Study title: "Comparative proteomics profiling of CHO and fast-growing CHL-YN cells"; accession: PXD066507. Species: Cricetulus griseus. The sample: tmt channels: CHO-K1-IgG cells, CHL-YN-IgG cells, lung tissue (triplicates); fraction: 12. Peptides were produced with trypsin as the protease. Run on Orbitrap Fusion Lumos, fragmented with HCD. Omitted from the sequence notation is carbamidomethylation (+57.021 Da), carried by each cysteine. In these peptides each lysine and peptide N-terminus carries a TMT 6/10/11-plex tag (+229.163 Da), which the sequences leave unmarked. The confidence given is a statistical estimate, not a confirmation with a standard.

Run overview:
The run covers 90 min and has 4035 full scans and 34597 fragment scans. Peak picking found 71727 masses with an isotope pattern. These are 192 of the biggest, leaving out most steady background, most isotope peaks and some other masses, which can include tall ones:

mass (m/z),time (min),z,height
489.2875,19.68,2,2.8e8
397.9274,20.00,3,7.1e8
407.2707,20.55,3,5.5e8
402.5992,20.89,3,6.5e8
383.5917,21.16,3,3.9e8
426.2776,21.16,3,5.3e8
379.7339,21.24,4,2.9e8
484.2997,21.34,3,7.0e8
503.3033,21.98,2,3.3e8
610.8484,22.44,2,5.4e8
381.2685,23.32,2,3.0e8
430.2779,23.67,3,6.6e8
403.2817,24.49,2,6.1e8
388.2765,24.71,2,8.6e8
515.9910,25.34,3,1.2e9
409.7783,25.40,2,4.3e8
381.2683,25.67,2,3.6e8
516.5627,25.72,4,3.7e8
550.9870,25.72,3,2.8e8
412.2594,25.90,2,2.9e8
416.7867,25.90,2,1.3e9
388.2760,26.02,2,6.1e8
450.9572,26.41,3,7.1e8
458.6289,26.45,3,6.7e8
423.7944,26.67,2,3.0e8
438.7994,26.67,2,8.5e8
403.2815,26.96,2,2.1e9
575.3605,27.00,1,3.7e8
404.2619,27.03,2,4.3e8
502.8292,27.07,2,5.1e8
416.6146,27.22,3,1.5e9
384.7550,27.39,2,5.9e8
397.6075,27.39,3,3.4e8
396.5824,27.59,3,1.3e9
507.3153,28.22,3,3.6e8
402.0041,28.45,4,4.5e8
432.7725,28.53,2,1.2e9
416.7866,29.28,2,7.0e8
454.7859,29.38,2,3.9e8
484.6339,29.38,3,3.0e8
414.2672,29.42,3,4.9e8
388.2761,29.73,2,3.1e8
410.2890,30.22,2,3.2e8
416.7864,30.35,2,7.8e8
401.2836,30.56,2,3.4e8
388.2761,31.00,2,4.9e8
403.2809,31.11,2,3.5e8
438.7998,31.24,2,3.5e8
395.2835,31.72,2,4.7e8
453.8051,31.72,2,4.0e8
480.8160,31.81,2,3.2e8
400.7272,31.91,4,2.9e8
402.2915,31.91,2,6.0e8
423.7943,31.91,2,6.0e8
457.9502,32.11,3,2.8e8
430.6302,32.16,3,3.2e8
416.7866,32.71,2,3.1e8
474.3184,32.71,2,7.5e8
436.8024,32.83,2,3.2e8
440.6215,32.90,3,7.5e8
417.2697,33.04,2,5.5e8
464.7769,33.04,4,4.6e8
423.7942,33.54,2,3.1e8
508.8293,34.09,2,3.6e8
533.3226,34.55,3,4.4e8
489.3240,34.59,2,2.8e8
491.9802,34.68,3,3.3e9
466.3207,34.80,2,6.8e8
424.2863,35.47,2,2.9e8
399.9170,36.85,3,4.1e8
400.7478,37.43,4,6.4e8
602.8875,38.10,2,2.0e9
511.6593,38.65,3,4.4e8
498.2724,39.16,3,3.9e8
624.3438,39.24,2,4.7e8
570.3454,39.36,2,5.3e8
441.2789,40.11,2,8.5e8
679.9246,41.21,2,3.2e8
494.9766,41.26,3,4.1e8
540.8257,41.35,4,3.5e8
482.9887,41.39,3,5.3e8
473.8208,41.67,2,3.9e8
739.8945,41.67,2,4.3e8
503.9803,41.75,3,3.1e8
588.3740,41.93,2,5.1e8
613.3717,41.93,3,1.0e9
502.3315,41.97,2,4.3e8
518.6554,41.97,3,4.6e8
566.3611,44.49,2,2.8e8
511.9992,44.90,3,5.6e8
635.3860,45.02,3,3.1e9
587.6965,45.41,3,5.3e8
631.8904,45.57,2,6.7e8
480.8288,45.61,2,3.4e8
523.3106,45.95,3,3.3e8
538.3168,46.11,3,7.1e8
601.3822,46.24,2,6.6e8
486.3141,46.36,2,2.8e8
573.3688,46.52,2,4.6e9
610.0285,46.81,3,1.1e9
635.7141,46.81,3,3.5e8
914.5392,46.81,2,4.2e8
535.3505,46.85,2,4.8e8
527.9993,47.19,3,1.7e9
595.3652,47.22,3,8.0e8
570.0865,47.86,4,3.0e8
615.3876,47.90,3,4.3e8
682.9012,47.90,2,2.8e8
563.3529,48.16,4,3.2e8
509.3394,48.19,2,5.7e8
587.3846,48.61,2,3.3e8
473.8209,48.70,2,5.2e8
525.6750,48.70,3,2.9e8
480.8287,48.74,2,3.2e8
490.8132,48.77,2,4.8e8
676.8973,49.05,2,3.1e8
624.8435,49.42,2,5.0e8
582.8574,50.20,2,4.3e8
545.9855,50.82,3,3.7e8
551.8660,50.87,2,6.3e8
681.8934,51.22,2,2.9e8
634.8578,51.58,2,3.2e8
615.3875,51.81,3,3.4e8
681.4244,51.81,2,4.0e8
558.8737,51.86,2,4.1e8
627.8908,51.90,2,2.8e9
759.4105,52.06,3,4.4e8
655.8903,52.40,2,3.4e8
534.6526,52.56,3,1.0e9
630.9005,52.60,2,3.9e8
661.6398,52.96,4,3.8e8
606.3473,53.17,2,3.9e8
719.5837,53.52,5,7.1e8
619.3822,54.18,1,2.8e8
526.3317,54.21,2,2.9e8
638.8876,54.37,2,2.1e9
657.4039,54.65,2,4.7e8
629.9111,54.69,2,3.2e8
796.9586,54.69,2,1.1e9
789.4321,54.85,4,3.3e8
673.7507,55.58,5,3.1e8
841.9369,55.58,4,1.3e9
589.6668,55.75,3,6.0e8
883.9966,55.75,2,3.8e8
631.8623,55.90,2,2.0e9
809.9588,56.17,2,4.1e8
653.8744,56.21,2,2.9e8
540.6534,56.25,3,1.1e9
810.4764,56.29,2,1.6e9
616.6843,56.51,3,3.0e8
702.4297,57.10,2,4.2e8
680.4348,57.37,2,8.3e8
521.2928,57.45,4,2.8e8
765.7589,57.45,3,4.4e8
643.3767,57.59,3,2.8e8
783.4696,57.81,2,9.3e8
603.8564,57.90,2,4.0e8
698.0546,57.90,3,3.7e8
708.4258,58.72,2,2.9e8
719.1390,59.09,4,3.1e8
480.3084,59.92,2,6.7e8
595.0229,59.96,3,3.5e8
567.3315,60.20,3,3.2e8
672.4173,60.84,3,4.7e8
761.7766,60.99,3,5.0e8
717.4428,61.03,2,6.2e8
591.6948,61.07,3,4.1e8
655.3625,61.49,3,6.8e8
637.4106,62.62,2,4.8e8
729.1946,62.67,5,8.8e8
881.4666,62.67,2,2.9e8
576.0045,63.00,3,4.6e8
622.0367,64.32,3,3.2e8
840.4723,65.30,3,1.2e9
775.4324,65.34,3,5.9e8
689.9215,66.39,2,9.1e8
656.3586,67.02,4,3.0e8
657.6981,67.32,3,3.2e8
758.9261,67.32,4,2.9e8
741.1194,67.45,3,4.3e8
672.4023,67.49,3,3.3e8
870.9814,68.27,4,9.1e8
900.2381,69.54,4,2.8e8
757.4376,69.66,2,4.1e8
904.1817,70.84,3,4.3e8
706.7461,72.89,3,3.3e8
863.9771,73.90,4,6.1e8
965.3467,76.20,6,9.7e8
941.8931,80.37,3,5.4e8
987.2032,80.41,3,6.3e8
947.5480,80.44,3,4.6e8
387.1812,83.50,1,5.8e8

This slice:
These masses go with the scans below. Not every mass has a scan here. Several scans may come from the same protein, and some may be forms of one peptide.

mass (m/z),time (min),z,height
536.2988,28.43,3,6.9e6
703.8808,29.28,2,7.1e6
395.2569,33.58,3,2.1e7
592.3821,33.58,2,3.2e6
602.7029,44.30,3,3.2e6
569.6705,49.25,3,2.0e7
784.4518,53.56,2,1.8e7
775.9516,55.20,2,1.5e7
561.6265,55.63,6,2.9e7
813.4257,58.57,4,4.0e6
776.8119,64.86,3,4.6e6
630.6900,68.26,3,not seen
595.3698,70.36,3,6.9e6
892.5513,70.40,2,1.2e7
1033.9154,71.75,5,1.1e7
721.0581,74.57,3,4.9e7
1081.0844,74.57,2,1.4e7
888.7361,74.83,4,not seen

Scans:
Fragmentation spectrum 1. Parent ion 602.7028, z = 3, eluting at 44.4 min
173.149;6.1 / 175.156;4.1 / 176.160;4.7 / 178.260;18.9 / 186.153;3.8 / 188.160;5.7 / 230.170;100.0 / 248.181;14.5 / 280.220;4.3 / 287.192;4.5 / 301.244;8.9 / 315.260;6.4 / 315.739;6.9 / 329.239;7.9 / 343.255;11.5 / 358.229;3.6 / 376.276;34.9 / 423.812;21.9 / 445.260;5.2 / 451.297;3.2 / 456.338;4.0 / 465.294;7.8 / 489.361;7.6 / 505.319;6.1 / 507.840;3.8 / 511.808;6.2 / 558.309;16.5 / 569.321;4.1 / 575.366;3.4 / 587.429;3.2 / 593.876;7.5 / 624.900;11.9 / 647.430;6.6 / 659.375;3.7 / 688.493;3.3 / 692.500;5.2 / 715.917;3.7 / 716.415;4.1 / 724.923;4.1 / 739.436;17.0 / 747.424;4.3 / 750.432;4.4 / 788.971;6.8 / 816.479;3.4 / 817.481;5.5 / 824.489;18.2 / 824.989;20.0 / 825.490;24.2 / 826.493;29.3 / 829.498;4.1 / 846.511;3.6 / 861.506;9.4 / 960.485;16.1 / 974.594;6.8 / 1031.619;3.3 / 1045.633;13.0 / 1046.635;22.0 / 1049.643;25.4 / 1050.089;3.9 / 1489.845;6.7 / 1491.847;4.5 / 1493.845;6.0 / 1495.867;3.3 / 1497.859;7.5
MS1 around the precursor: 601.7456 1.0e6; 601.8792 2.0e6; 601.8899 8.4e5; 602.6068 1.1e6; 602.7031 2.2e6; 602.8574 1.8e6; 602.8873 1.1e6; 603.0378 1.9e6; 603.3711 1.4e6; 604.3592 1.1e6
Marked peaks: [(376.276, "y1 +K"), (489.361, "y2 +L"), (423.812, "y3++ +K"), (575.366, "y6++ +TSD"), (624.900, "y7++ +V"), (739.436, "y10++ +GGD"), (329.239, "b1 +V"), (558.309, "b4 +GGD"), (960.485, "b8"), (659.375, "b9++ +K"), (715.917, "b10++ +L"), (301.244, "a1"), (230.170, "tag ion")]
Leading candidate: VGGDVTSDKLK [very strong, 99%]
Source protein: leucine--tRNA ligase (Lars2, G3HWS5)
Probable co-eluting peptide: SGAISAIK (2+, m/z 602.89): b3 445.260, y4 647.430, b6 716.415, b7 829.498

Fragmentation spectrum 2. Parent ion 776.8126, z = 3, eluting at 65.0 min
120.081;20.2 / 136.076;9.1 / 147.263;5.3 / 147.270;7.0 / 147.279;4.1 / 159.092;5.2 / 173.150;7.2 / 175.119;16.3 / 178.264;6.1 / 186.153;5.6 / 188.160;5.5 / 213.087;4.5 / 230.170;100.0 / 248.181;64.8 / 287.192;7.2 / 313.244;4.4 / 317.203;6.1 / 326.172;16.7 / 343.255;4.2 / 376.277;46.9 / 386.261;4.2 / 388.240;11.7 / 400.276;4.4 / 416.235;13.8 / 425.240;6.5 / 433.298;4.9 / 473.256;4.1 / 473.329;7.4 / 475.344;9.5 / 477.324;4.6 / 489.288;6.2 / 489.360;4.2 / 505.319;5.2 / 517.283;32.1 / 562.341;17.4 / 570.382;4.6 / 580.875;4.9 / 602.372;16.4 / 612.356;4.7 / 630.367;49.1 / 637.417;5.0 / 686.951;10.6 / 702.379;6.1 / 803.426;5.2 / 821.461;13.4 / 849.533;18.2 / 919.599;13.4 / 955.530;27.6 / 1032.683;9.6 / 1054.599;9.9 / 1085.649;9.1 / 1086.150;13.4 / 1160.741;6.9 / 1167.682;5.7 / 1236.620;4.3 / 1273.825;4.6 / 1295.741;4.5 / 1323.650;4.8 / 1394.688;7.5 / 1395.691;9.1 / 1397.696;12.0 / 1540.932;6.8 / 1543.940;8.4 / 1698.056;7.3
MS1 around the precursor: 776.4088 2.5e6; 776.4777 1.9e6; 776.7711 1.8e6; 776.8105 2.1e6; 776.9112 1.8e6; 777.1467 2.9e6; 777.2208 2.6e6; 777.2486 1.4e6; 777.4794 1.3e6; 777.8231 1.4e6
Marked peaks: [(376.277, "y1 +K"), (505.319, "y2 +E"), (562.341, "y3 +G"), (919.599, "y4 +K"), (1032.683, "y5 +I"), (1160.741, "y6 +Q"), (580.875, "y6++"), (1273.825, "y7 +L"), (637.417, "y7++"), (686.951, "y8++ +V"), (1698.056, "y11 +PLD"), (849.533, "y11++"), (287.192, "b1 +G"), (416.235, "b2 +E"), (517.283, "b3 +T"), (630.367, "b4 +I"), (955.530, "b7 +PLD"), (1054.599, "b8 +V"), (1167.682, "b9 +L"), (1295.741, "b10 +Q"), (612.356, "b4-H2O"), (388.240, "a2"), (489.288, "a3"), (602.372, "a4"), (326.172, "int PLD"), (425.240, "int PLDV"), (230.170, "tag ion")]
Leading candidate: GETIPLDVLQIKGEK via the M+1 peak [very strong, 99%]
Source protein: Acylglycerol kinase, mitochondrial (Agk, G3HGK7)

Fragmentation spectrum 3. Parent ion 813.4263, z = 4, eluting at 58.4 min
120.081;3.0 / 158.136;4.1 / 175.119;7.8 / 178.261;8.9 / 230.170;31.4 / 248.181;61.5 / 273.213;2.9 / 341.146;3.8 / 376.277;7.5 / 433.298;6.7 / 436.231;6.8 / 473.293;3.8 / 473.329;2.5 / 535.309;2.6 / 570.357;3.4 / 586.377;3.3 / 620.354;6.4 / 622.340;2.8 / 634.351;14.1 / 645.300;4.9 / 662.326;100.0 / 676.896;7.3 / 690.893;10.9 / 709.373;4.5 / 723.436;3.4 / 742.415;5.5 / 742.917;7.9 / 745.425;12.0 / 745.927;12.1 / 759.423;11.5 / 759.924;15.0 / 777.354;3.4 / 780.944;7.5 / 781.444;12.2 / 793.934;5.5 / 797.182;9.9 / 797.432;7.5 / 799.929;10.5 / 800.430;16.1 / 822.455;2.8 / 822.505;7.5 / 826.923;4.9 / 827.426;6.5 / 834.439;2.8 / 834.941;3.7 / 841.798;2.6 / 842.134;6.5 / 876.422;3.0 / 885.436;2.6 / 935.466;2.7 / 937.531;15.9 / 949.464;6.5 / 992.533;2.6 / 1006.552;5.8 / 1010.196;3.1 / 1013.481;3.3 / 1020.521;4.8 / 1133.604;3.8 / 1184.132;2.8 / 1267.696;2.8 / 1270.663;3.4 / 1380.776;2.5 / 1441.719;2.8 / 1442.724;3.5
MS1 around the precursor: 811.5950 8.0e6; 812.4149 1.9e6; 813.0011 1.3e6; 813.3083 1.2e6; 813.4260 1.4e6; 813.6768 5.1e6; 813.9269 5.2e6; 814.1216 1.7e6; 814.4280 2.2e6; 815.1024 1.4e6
Marked peaks: none
Leading candidate: unassigned

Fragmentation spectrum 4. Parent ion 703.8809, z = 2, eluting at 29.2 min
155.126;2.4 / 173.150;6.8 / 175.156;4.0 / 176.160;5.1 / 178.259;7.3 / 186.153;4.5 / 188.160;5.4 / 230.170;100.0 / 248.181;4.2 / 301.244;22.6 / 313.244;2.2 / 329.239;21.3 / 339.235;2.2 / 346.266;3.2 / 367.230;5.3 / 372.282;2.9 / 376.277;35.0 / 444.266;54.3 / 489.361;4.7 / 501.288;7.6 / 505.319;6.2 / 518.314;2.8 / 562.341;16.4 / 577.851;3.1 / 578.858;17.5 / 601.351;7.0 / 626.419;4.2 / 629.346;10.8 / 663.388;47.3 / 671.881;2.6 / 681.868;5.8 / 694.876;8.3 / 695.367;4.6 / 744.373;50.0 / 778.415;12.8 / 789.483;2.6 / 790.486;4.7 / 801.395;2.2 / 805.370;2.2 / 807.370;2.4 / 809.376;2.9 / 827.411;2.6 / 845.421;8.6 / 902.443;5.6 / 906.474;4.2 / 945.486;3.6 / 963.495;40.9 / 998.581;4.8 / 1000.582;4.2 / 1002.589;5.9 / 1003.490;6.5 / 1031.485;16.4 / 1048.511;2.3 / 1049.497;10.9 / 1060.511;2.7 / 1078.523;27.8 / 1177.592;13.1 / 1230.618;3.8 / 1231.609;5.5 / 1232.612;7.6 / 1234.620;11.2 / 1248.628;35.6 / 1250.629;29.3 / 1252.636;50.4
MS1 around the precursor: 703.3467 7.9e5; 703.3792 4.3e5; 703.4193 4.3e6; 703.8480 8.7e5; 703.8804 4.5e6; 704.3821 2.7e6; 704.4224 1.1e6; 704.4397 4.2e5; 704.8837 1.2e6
Marked peaks: [(376.277, "y1 +K"), (505.319, "y2 +E"), (562.341, "y3 +G"), (663.388, "y4 +T"), (778.415, "y5 +D"), (906.474, "y6 +Q"), (963.495, "y7 +G"), (1078.523, "y8 +D"), (329.239, "b1 +V"), (444.266, "b2 +D"), (501.288, "b3 +G"), (629.346, "b4 +Q"), (744.373, "b5 +D"), (845.421, "b6 +T"), (902.443, "b7 +G"), (1031.485, "b8 +E"), (945.486, "y7-H2O"), (1060.511, "y8-H2O"), (827.411, "b6-H2O"), (301.244, "a1"), (601.351, "a4"), (1003.490, "a8"), (694.876, "p-H2O++"), (695.367, "p-NH3++"), (230.170, "tag ion")]
Leading candidate: VDGQDTGEK [very strong, 99%]
Source protein: leucine--tRNA ligase (Lars2, G3HWS5)

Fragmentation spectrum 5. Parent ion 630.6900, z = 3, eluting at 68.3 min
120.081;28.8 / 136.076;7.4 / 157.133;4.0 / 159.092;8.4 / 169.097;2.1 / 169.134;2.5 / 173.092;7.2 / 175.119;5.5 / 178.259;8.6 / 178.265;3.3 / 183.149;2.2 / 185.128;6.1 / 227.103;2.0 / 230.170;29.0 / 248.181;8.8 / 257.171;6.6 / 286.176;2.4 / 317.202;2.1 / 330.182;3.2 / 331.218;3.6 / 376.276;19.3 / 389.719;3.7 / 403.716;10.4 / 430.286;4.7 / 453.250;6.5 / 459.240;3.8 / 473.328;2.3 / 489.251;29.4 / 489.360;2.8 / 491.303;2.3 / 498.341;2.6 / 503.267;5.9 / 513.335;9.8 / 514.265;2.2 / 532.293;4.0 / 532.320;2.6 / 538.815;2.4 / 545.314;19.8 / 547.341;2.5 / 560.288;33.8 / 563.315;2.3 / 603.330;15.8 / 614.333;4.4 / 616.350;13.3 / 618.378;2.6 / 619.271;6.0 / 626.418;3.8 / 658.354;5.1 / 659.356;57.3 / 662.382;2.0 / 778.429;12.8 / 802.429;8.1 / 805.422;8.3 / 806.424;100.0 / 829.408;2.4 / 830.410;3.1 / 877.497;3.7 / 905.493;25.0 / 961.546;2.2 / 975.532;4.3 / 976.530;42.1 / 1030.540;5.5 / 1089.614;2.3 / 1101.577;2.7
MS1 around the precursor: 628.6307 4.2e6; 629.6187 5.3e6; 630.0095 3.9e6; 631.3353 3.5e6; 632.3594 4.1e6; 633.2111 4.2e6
Marked peaks: [(376.276, "y1 +K"), (513.335, "y2 +H"), (257.171, "y2++"), (626.418, "y3 +L"), (317.202, "b1 +S"), (503.267, "b3 +GE"), (616.350, "b4 +L"), (802.429, "b5 +W"), (1030.540, "b7 +LD"), (1101.577, "b8 +A"), (778.429, "y11-H2O++"), (136.076, "imm Y"), (159.092, "imm W"), (230.170, "tag ion")]
Leading candidate: SGELWLDAYLHK [very strong, 99%]
Source protein: Acyl-CoA 6-desaturase (I79_022102, G3IEF5)

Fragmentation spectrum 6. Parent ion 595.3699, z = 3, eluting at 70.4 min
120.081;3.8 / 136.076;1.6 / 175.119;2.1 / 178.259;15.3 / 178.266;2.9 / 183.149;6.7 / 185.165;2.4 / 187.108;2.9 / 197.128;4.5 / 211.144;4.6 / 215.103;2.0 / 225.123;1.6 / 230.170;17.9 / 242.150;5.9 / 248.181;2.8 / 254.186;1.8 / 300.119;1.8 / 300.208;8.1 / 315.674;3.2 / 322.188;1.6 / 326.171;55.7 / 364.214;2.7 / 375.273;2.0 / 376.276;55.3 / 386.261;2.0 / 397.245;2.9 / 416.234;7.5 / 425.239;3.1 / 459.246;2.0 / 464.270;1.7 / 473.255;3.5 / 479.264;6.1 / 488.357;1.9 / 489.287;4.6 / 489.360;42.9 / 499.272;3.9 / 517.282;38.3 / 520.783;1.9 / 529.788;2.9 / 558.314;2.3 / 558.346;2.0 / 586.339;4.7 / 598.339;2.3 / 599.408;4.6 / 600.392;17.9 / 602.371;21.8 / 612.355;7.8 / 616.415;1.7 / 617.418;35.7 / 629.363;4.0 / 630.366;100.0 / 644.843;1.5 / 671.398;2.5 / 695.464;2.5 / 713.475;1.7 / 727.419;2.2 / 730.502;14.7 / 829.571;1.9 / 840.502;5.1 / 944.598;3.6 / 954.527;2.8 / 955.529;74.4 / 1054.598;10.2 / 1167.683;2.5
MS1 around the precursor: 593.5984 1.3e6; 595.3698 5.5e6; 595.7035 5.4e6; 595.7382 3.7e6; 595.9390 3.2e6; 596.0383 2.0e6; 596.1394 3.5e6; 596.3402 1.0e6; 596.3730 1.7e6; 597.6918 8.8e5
Marked peaks: [(376.276, "y1 +K"), (489.360, "y2 +I"), (617.418, "y3 +Q"), (730.502, "y4 +L"), (829.571, "y5 +V"), (944.598, "y6 +D"), (416.234, "b2 +GE"), (517.282, "b3 +T"), (630.366, "b4 +I"), (727.419, "b5 +P"), (840.502, "b6 +L"), (955.529, "b7 +D"), (1054.598, "b8 +V"), (1167.683, "b9 +L"), (599.408, "y3-H2O"), (600.392, "y3-NH3"), (713.475, "y4-NH3"), (499.272, "b3-H2O"), (612.355, "b4-H2O"), (489.287, "a3"), (602.371, "a4"), (183.149, "int IP-CO"), (187.108, "int DV-CO"), (211.144, "int IP"), (215.103, "int DV"), (242.150, "int LQ"), (326.171, "int PLD"), (425.239, "int PLDV"), (230.170, "tag ion")]
Leading candidate: GETIPLDVLQIK [very strong, 99%]
Source protein: Acylglycerol kinase, mitochondrial (Agk, G3HGK7)

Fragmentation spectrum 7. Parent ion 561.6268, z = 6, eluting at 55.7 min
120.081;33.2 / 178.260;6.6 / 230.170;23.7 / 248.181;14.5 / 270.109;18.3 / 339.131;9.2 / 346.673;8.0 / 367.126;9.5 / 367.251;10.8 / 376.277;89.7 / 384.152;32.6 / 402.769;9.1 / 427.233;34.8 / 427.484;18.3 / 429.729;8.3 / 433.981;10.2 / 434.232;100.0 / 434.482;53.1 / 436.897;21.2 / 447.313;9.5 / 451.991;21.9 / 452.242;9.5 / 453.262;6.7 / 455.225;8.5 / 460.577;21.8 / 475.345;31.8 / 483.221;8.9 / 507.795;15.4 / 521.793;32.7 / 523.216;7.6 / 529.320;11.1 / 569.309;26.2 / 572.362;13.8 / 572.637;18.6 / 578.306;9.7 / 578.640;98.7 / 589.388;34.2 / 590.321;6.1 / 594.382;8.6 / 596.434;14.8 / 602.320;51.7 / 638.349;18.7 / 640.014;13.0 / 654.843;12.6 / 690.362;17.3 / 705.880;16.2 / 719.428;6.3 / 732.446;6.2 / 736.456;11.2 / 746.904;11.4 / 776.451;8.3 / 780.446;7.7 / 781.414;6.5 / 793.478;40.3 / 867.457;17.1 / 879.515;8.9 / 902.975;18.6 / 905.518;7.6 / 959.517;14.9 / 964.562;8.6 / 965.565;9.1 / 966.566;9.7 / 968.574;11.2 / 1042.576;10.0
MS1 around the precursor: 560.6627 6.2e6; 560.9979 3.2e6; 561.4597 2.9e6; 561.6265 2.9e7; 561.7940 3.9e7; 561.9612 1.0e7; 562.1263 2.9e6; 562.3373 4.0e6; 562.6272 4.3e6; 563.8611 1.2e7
Marked peaks: none
Leading candidate: none found

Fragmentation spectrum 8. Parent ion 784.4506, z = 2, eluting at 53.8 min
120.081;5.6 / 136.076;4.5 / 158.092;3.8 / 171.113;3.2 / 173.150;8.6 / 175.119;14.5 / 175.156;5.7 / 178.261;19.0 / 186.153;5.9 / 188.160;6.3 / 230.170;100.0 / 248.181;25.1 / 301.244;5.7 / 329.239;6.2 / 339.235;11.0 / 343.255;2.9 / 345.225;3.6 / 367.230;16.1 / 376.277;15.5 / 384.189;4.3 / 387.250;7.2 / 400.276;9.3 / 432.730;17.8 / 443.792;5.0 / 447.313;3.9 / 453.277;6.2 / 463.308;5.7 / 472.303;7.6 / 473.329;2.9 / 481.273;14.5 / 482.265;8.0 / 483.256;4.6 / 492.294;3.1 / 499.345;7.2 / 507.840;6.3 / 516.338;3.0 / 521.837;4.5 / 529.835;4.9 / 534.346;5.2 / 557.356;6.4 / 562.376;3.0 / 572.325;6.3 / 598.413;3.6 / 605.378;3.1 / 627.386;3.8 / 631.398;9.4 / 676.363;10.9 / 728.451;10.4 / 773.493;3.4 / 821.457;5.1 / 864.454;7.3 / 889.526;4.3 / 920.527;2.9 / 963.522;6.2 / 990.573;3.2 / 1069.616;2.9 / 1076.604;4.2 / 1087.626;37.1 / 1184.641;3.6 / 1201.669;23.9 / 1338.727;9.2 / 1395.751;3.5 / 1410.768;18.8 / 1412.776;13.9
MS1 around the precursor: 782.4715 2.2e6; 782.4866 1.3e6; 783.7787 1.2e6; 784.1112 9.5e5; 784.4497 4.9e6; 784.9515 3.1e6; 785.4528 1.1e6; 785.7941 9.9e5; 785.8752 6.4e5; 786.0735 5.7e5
Marked peaks: [(175.119, "y1 +R"), (345.225, "y3 +LG"), (492.294, "y4 +F"), (605.378, "y5 +L"), (889.526, "y8 +ANV"), (990.573, "y9 +T"), (1087.626, "y10 +P"), (1201.669, "y11 +N"), (367.230, "b1 +H"), (481.273, "b2 +N"), (864.454, "b6"), (432.730, "b6++"), (963.522, "b7 +V"), (482.265, "b7++"), (1076.604, "b8 +L"), (158.092, "y1-NH3"), (1069.616, "y10-H2O"), (1184.641, "y11-NH3"), (339.235, "a1"), (453.277, "a2"), (384.189, "int NPTA"), (483.256, "int PTANV"), (120.081, "imm F"), (230.170, "tag ion")]
Leading candidate: HNPTANVLFLGR [very strong, 99%]
Source protein: Leukocyte elastase inhibitor (Serpinb1, G3GWX6)

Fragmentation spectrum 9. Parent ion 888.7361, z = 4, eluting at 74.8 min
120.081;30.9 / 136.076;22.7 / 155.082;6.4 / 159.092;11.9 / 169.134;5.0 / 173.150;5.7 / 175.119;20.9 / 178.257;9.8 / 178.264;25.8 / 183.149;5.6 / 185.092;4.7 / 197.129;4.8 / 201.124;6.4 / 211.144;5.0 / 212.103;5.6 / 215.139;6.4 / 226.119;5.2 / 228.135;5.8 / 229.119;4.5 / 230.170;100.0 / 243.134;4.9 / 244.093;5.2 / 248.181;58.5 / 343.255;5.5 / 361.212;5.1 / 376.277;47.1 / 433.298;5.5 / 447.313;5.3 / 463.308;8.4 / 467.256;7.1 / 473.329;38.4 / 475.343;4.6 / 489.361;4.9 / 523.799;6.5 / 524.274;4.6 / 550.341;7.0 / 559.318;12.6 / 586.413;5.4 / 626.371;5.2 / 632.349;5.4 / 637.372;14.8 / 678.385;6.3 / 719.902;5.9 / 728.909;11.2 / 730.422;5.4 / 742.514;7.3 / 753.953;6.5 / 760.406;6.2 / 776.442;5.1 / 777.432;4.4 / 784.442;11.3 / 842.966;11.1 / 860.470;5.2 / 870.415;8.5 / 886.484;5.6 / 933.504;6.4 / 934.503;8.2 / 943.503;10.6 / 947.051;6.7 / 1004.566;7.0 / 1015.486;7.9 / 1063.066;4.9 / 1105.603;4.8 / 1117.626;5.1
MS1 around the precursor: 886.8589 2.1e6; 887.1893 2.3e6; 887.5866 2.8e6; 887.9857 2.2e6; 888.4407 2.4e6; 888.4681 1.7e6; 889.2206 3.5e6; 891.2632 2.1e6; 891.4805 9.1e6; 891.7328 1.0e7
Marked peaks: [(376.277, "y1 +K"), (463.308, "y2 +S"), (550.341, "y3 +S"), (637.372, "y4 +S"), (784.442, "y5 +F"), (934.503, "y16++"), (678.385, "b7++"), (728.909, "b8++ +T"), (842.966, "b10++ +LN[+0.9840]"), (886.484, "b11++ +S"), (943.503, "b12++ +N"), (719.902, "b8-H2O++"), (776.442, "b9-H2O++"), (1063.066, "b15-H2O++"), (120.081, "imm F"), (136.076, "imm Y"), (230.170, "tag ion")]
Leading candidate: FKLEESYTLN[+0.9840]SNLGSLGVQDLFSSSK [strong, 85%]
Source protein: Leukocyte elastase inhibitor (Serpinb1, G3GWX6)

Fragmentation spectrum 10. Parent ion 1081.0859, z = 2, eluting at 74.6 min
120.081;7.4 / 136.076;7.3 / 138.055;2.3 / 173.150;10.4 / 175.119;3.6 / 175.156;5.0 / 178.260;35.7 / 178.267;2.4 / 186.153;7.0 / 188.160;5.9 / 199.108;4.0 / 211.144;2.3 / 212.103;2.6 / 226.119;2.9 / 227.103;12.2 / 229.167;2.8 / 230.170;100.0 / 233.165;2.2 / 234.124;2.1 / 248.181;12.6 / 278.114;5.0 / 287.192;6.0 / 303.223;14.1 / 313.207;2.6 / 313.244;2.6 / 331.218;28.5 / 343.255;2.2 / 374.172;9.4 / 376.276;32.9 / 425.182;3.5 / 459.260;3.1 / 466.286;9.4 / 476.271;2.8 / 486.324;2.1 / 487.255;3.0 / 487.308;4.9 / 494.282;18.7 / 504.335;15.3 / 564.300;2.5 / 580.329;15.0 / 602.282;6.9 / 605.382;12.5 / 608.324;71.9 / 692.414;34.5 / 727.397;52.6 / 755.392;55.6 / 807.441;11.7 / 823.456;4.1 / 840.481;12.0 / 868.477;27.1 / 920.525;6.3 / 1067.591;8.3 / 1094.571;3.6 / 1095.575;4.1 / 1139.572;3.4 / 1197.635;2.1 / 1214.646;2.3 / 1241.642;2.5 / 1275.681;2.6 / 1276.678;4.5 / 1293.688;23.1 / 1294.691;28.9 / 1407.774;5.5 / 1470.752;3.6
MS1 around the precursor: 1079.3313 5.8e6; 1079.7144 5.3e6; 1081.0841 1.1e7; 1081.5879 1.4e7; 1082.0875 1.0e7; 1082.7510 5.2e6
Marked peaks: [(376.276, "y1 +K"), (504.335, "y2 +Q"), (605.382, "y3 +T"), (692.414, "y4 +S"), (807.441, "y5 +D"), (920.525, "y6 +L"), (1067.591, "y7 +F"), (1293.688, "y9 +PE"), (331.218, "b1 +T"), (494.282, "b2 +Y"), (608.324, "b3 +N"), (755.392, "b4 +F"), (868.477, "b5 +L"), (1094.571, "b7 +PE"), (1241.642, "b8 +F"), (486.324, "y2-H2O"), (487.308, "y2-NH3"), (1275.681, "y9-H2O"), (476.271, "b2-H2O"), (303.223, "a1"), (466.286, "a2"), (580.329, "a3"), (727.397, "a4"), (840.481, "a5"), (199.108, "int PE-CO"), (211.144, "int LP"), (227.103, "int PE"), (278.114, "int YN"), (374.172, "int PEF"), (425.182, "int YNF"), (487.255, "int FLPE"), (602.282, "int PEFLD"), (120.081, "imm F"), (136.076, "imm Y"), (230.170, "tag ion"), (1095.575, "b7 isotope"), (1294.691, "y9 isotope")]
Leading candidate: TYNFLPEFLDSTQK [very strong, 99%]
Source protein: Leukocyte elastase inhibitor (Serpinb1, G3GWX6)

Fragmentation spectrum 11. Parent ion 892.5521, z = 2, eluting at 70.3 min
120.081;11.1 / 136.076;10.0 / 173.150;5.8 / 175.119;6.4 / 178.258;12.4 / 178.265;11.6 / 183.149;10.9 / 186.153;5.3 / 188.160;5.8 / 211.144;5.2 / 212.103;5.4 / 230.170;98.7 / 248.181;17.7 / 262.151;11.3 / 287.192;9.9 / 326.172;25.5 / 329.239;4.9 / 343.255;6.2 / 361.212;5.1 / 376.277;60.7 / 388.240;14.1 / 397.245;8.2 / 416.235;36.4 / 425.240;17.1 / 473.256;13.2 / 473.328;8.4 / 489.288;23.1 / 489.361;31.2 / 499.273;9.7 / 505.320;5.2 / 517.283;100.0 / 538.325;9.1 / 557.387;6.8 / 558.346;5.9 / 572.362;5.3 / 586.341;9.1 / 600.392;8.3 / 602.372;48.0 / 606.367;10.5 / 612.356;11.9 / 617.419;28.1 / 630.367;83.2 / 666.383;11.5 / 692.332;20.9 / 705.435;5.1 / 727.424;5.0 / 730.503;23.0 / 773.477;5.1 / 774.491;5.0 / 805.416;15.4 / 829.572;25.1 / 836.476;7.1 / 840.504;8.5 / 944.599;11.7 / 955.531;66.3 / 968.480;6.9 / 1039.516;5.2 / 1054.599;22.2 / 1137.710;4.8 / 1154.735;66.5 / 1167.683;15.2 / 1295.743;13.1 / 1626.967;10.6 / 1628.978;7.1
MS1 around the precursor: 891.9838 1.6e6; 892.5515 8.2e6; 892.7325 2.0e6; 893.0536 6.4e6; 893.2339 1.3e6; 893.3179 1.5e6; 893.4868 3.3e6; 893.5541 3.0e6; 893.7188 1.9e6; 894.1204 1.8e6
The same neutral mass as scan 6, in a different charge state and at about the same time. Recurring here: scan 6's b8, b9, y1, y2, y3, y4, y5 and y6.
Marked peaks: [(376.277, "y1 +K"), (489.361, "y2 +I"), (617.419, "y3 +Q"), (730.503, "y4 +L"), (829.572, "y5 +V"), (944.599, "y6 +D"), (1154.735, "y8 +PL"), (287.192, "b1 +G"), (416.235, "b2 +E"), (517.283, "b3 +T"), (630.367, "b4 +I"), (727.424, "b5 +P"), (840.504, "b6 +L"), (955.531, "b7 +D"), (1054.599, "b8 +V"), (1167.683, "b9 +L"), (1295.743, "b10 +Q"), (600.392, "y3-NH3"), (1137.710, "y8-NH3"), (499.273, "b3-H2O"), (612.356, "b4-H2O"), (388.240, "a2"), (489.288, "a3"), (602.372, "a4"), (183.149, "int IP-CO"), (211.144, "int IP"), (326.172, "int PLD"), (425.240, "int PLDV"), (538.325, "int PLDVL"), (666.383, "int PLDVLQ"), (230.170, "tag ion")]
Leading candidate: GETIPLDVLQIK [very strong, 99%]
Source protein: Acylglycerol kinase, mitochondrial (Agk, G3HGK7)

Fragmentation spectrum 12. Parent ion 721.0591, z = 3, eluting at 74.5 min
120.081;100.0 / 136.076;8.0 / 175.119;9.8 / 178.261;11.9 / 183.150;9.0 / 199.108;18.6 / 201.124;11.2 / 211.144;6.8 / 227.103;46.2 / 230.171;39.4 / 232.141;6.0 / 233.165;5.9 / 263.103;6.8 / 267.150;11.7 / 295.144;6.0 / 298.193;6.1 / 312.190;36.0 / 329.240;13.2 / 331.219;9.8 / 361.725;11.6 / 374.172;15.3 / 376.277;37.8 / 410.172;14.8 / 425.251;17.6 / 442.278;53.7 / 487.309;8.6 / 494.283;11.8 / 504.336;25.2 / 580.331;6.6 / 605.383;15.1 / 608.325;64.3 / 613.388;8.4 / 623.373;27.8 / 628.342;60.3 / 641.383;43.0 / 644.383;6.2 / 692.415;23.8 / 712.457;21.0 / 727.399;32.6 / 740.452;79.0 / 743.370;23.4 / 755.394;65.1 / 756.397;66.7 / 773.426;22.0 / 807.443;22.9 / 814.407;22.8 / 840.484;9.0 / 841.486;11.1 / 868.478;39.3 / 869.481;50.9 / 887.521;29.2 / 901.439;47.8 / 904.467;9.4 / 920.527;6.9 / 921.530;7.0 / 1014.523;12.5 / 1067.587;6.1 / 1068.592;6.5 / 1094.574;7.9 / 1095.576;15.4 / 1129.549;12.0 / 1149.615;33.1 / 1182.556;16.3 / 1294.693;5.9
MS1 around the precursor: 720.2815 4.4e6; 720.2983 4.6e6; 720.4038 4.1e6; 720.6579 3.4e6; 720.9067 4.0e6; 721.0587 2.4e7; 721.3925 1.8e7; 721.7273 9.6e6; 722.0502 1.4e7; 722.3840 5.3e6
The same neutral mass as scan 10, in a different charge state and at about the same time. The peaks in common include scan 10's b7, y1, y2, y3, y4, y5, y6 and y7.
Marked peaks: [(376.277, "y1 +K"), (504.336, "y2 +Q"), (605.383, "y3 +T"), (692.415, "y4 +S"), (807.443, "y5 +D"), (920.527, "y6 +L"), (1067.587, "y7 +F"), (331.219, "b1 +T"), (494.283, "b2 +Y"), (608.325, "b3 +N"), (755.394, "b4 +F"), (868.478, "b5 +L"), (1094.574, "b7 +PE"), (487.309, "y2-NH3"), (580.331, "a3"), (727.399, "a4"), (840.484, "a5"), (374.172, "int PEF"), (120.081, "imm F"), (136.076, "imm Y"), (230.171, "tag ion"), (921.530, "y6 isotope"), (1068.592, "y7 isotope")]
Leading candidate: TYNFLPEFLDSTQK [very strong, 99%]
Source protein: Leukocyte elastase inhibitor (Serpinb1, G3GWX6)
Probable co-eluting peptide: VNPTVFFDISADGEPLGR (3+, m/z 721.71): y1 175.119, y2 232.141, y4 442.278, y6 628.342, b4 641.383, b5 740.452, y7 743.370, y8 814.407, b6 887.521, y9 901.439, y10 1014.523, y11 1129.549, b8 1149.615

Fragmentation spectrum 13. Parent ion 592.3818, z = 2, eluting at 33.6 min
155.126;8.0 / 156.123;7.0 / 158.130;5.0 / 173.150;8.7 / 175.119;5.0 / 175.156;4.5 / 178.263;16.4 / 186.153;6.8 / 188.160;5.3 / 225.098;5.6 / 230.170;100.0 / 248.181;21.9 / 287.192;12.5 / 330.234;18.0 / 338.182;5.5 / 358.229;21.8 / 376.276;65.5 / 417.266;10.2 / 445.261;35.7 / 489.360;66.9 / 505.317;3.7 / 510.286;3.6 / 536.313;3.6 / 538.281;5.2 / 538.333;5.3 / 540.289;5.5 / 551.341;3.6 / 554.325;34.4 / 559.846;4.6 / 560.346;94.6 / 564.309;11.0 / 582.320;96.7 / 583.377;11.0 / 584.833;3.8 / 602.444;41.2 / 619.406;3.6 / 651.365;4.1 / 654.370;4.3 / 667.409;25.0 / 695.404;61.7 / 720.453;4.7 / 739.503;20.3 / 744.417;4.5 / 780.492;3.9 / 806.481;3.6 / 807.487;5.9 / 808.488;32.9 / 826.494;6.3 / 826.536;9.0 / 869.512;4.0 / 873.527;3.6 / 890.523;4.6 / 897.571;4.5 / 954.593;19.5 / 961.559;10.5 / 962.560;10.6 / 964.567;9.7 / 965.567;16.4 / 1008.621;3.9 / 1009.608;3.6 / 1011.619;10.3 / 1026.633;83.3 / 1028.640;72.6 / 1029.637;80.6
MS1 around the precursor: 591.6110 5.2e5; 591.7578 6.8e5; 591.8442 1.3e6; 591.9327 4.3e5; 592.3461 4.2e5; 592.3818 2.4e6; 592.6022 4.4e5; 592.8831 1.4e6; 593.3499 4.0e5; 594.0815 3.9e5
Marked peaks: [(376.276, "y1 +K"), (489.360, "y2 +L"), (602.444, "y3 +I"), (739.503, "y4 +H"), (826.536, "y5 +S"), (897.571, "y6 +A"), (287.192, "b1 +G"), (358.229, "b2 +A"), (445.261, "b3 +S"), (582.320, "b4 +H"), (695.404, "b5 +I"), (808.488, "b6 +L"), (564.309, "b4-H2O"), (330.234, "a2"), (417.266, "a3"), (554.325, "a4"), (667.409, "a5"), (780.492, "a6"), (583.377, "p-H2O++"), (225.098, "int SH"), (338.182, "int SHI"), (230.170, "tag ion")]
Leading candidate: GASHILK [very strong, 98%]
Source protein: Leukocyte elastase inhibitor (Serpinb1, G3GWX6)

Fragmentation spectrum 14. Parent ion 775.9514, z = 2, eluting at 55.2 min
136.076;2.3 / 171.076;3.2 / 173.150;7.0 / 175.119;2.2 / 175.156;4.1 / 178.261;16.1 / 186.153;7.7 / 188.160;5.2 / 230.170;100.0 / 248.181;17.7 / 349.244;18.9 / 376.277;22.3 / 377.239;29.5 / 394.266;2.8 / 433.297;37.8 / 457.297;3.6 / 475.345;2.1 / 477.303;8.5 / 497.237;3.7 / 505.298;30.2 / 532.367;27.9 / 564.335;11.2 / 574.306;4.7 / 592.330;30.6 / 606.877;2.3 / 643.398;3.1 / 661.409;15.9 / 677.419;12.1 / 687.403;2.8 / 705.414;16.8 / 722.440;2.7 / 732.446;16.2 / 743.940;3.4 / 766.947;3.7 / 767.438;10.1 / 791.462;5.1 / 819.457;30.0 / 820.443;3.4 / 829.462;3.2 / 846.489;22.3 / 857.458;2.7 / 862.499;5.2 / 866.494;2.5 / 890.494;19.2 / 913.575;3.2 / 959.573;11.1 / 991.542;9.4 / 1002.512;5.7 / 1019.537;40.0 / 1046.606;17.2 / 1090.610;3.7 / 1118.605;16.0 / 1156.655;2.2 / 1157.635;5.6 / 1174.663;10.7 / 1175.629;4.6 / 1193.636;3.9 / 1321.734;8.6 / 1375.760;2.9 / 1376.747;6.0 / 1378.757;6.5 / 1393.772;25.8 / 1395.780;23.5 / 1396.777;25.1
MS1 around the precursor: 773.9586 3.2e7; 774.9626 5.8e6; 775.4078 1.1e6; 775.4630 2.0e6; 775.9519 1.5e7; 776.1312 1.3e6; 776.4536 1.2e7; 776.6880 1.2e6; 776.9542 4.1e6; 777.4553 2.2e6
Marked peaks: [(376.277, "y1 +K"), (433.297, "y2 +G"), (532.367, "y3 +V"), (661.409, "y4 +E"), (732.446, "y5 +A"), (846.489, "y6 +N"), (959.573, "y7 +L"), (1046.606, "y8 +S"), (1174.663, "y9 +Q"), (377.239, "b1 +F"), (505.298, "b2 +Q"), (592.330, "b3 +S"), (705.414, "b4 +L"), (819.457, "b5 +N"), (890.494, "b6 +A"), (1019.537, "b7 +E"), (1118.605, "b8 +V"), (1175.629, "b9 +G"), (643.398, "y4-H2O"), (829.462, "y6-NH3"), (1156.655, "y9-H2O"), (687.403, "b4-H2O"), (1002.512, "b7-NH3"), (349.244, "a1"), (477.303, "a2"), (564.335, "a3"), (677.419, "a4"), (791.462, "a5"), (862.499, "a6"), (991.542, "a7"), (1090.610, "a8"), (766.947, "p-H2O++"), (767.438, "p-NH3++"), (230.170, "tag ion")]
Leading candidate: FQSLNAEVGK [very strong, 99%]
Source protein: Leukocyte elastase inhibitor (Serpinb1, G3GWX6)

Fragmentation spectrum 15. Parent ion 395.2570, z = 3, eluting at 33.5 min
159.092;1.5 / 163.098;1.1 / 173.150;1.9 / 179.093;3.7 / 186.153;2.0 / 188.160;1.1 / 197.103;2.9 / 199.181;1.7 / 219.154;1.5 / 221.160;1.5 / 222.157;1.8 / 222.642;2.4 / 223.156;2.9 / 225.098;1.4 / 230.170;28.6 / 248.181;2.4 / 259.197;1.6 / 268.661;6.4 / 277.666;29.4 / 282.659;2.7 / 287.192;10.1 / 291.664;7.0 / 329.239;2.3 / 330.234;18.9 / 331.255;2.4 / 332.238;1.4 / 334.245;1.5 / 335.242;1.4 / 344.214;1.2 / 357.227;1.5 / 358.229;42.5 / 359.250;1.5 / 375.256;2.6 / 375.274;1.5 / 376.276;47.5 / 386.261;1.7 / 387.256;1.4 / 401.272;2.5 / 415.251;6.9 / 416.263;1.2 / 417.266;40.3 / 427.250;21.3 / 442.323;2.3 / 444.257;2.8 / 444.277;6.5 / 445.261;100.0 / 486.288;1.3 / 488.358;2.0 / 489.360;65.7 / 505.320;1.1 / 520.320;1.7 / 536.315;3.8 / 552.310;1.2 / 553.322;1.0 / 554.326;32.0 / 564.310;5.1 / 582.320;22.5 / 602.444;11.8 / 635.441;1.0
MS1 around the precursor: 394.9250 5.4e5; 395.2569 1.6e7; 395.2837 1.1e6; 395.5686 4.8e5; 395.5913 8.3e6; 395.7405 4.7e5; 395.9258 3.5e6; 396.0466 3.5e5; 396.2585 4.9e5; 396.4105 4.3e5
Same neutral mass as scan 13, at another charge and at about the same time. Recurring here: scan 13's b1, b2, b3, b4, y1, y2 and y3.
Marked peaks: [(376.276, "y1 +K"), (489.360, "y2 +L"), (602.444, "y3 +I"), (287.192, "b1 +G"), (358.229, "b2 +A"), (445.261, "b3 +S"), (582.320, "b4 +H"), (291.664, "b4++"), (359.250, "y1-NH3"), (427.250, "b3-H2O"), (564.310, "b4-H2O"), (282.659, "b4-H2O++"), (259.197, "a1"), (330.234, "a2"), (417.266, "a3"), (554.326, "a4"), (197.103, "int SH-CO"), (225.098, "int SH"), (230.170, "tag ion")]
Leading candidate: GASHILK [very strong, 98%]
Source protein: Leukocyte elastase inhibitor (Serpinb1, G3GWX6)

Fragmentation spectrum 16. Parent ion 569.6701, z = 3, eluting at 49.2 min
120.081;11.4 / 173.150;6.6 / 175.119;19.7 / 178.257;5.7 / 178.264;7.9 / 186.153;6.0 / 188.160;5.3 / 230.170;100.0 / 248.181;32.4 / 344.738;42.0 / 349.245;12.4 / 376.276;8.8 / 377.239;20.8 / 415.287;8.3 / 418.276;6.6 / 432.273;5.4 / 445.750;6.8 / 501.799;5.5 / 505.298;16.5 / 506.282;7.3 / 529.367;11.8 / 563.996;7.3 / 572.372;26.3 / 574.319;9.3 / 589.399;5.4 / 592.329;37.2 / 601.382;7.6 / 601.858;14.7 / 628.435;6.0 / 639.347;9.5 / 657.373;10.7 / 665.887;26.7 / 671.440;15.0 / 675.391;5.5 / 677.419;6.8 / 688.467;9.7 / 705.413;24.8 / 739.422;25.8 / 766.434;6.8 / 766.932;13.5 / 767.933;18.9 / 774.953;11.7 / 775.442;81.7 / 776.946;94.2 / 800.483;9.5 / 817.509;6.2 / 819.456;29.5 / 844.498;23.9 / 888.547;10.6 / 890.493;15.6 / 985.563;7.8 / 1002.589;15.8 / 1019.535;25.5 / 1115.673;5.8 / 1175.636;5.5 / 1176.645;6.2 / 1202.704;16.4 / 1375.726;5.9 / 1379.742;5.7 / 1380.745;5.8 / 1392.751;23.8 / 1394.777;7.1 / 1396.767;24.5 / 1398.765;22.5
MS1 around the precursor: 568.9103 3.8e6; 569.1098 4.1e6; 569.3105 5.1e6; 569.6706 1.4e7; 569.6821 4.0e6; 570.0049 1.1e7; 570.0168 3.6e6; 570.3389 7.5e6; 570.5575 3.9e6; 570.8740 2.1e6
Relative to scan 14, this peptide measures about 156.10 Da heavier. Recurring here: that scan's b1, b2, b3, b4, b5, b6, b7 and b9. Shifted by that mass: scan 14's y2 to 589.399 (y3 here), y3 to 688.467 (y4 here), y4 to 817.509 (y5 here), y5 to 888.547 (y6 here), y6 to 1002.589 (y7 here).
Marked peaks: [(175.119, "y1 +R"), (589.399, "y3 +GK"), (688.467, "y4 +V"), (344.738, "y4++"), (817.509, "y5 +E"), (888.547, "y6 +A"), (1002.589, "y7 +N"), (501.799, "y7++"), (1115.673, "y8 +L"), (1202.704, "y9 +S"), (601.858, "y9++"), (665.887, "y10++ +Q"), (377.239, "b1 +F"), (505.298, "b2 +Q"), (592.329, "b3 +S"), (705.413, "b4 +L"), (819.456, "b5 +N"), (890.493, "b6 +A"), (1019.535, "b7 +E"), (1175.636, "b9 +VG"), (572.372, "y3-NH3"), (671.440, "y4-NH3"), (800.483, "y5-NH3"), (985.563, "y7-NH3"), (657.373, "y10-NH3++"), (574.319, "b3-H2O"), (349.245, "a1"), (677.419, "a4"), (563.996, "p-NH3+++"), (415.287, "int GK"), (120.081, "imm F"), (230.170, "tag ion"), (1176.645, "b9 isotope")]
Leading candidate: FQSLNAEVGKR [very strong, 99%]
Source protein: Leukocyte elastase inhibitor (Serpinb1, G3GWX6)

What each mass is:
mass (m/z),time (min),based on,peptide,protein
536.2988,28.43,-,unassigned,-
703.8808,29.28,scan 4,VDGQDTGEK,Lars2
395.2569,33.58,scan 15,GASHILK,Serpinb1
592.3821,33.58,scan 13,GASHILK,Serpinb1
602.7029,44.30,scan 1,VGGDVTSDKLK,Lars2
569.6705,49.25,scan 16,FQSLNAEVGKR,Serpinb1
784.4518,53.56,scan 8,HNPTANVLFLGR,Serpinb1
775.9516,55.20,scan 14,FQSLNAEVGK,Serpinb1
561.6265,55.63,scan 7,unassigned,-
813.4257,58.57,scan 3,unassigned,-
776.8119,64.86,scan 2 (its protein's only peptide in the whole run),GETIPLDVLQIKGEK via the M+1 peak,Agk (rests on one peptide)
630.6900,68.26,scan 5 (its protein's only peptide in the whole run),SGELWLDAYLHK,Acyl-CoA 6-desaturase (G3IEF5) (rests on one peptide)
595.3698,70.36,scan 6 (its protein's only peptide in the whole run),GETIPLDVLQIK,Agk (rests on one peptide)
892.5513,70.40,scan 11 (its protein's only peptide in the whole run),GETIPLDVLQIK,Agk (rests on one peptide)
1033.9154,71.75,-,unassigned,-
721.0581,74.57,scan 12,TYNFLPEFLDSTQK,Serpinb1
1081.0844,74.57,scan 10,TYNFLPEFLDSTQK,Serpinb1
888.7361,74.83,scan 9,FKLEESYTLN[+0.9840]SNLGSLGVQDLFSSSK,Serpinb1

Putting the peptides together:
- Scans 1 and 4: 2 peptides of leucine--tRNA ligase (Lars2, G3HWS5). These scans cover residues 287-295 and 435-445 of its 903 residues.
- Scans 2, 6 and 11: 2 peptides of Acylglycerol kinase, mitochondrial (Agk, G3HGK7). These scans cover residues 185-199 of its 421 residues.
- Scans 8, 9, 10, 12, 13, 14, 15 and 16: 6 peptides of Leukocyte elastase inhibitor (Serpinb1, G3GWX6). These scans cover residues 70-87, 97-110, 276-301 and 364-375 of its 379 residues.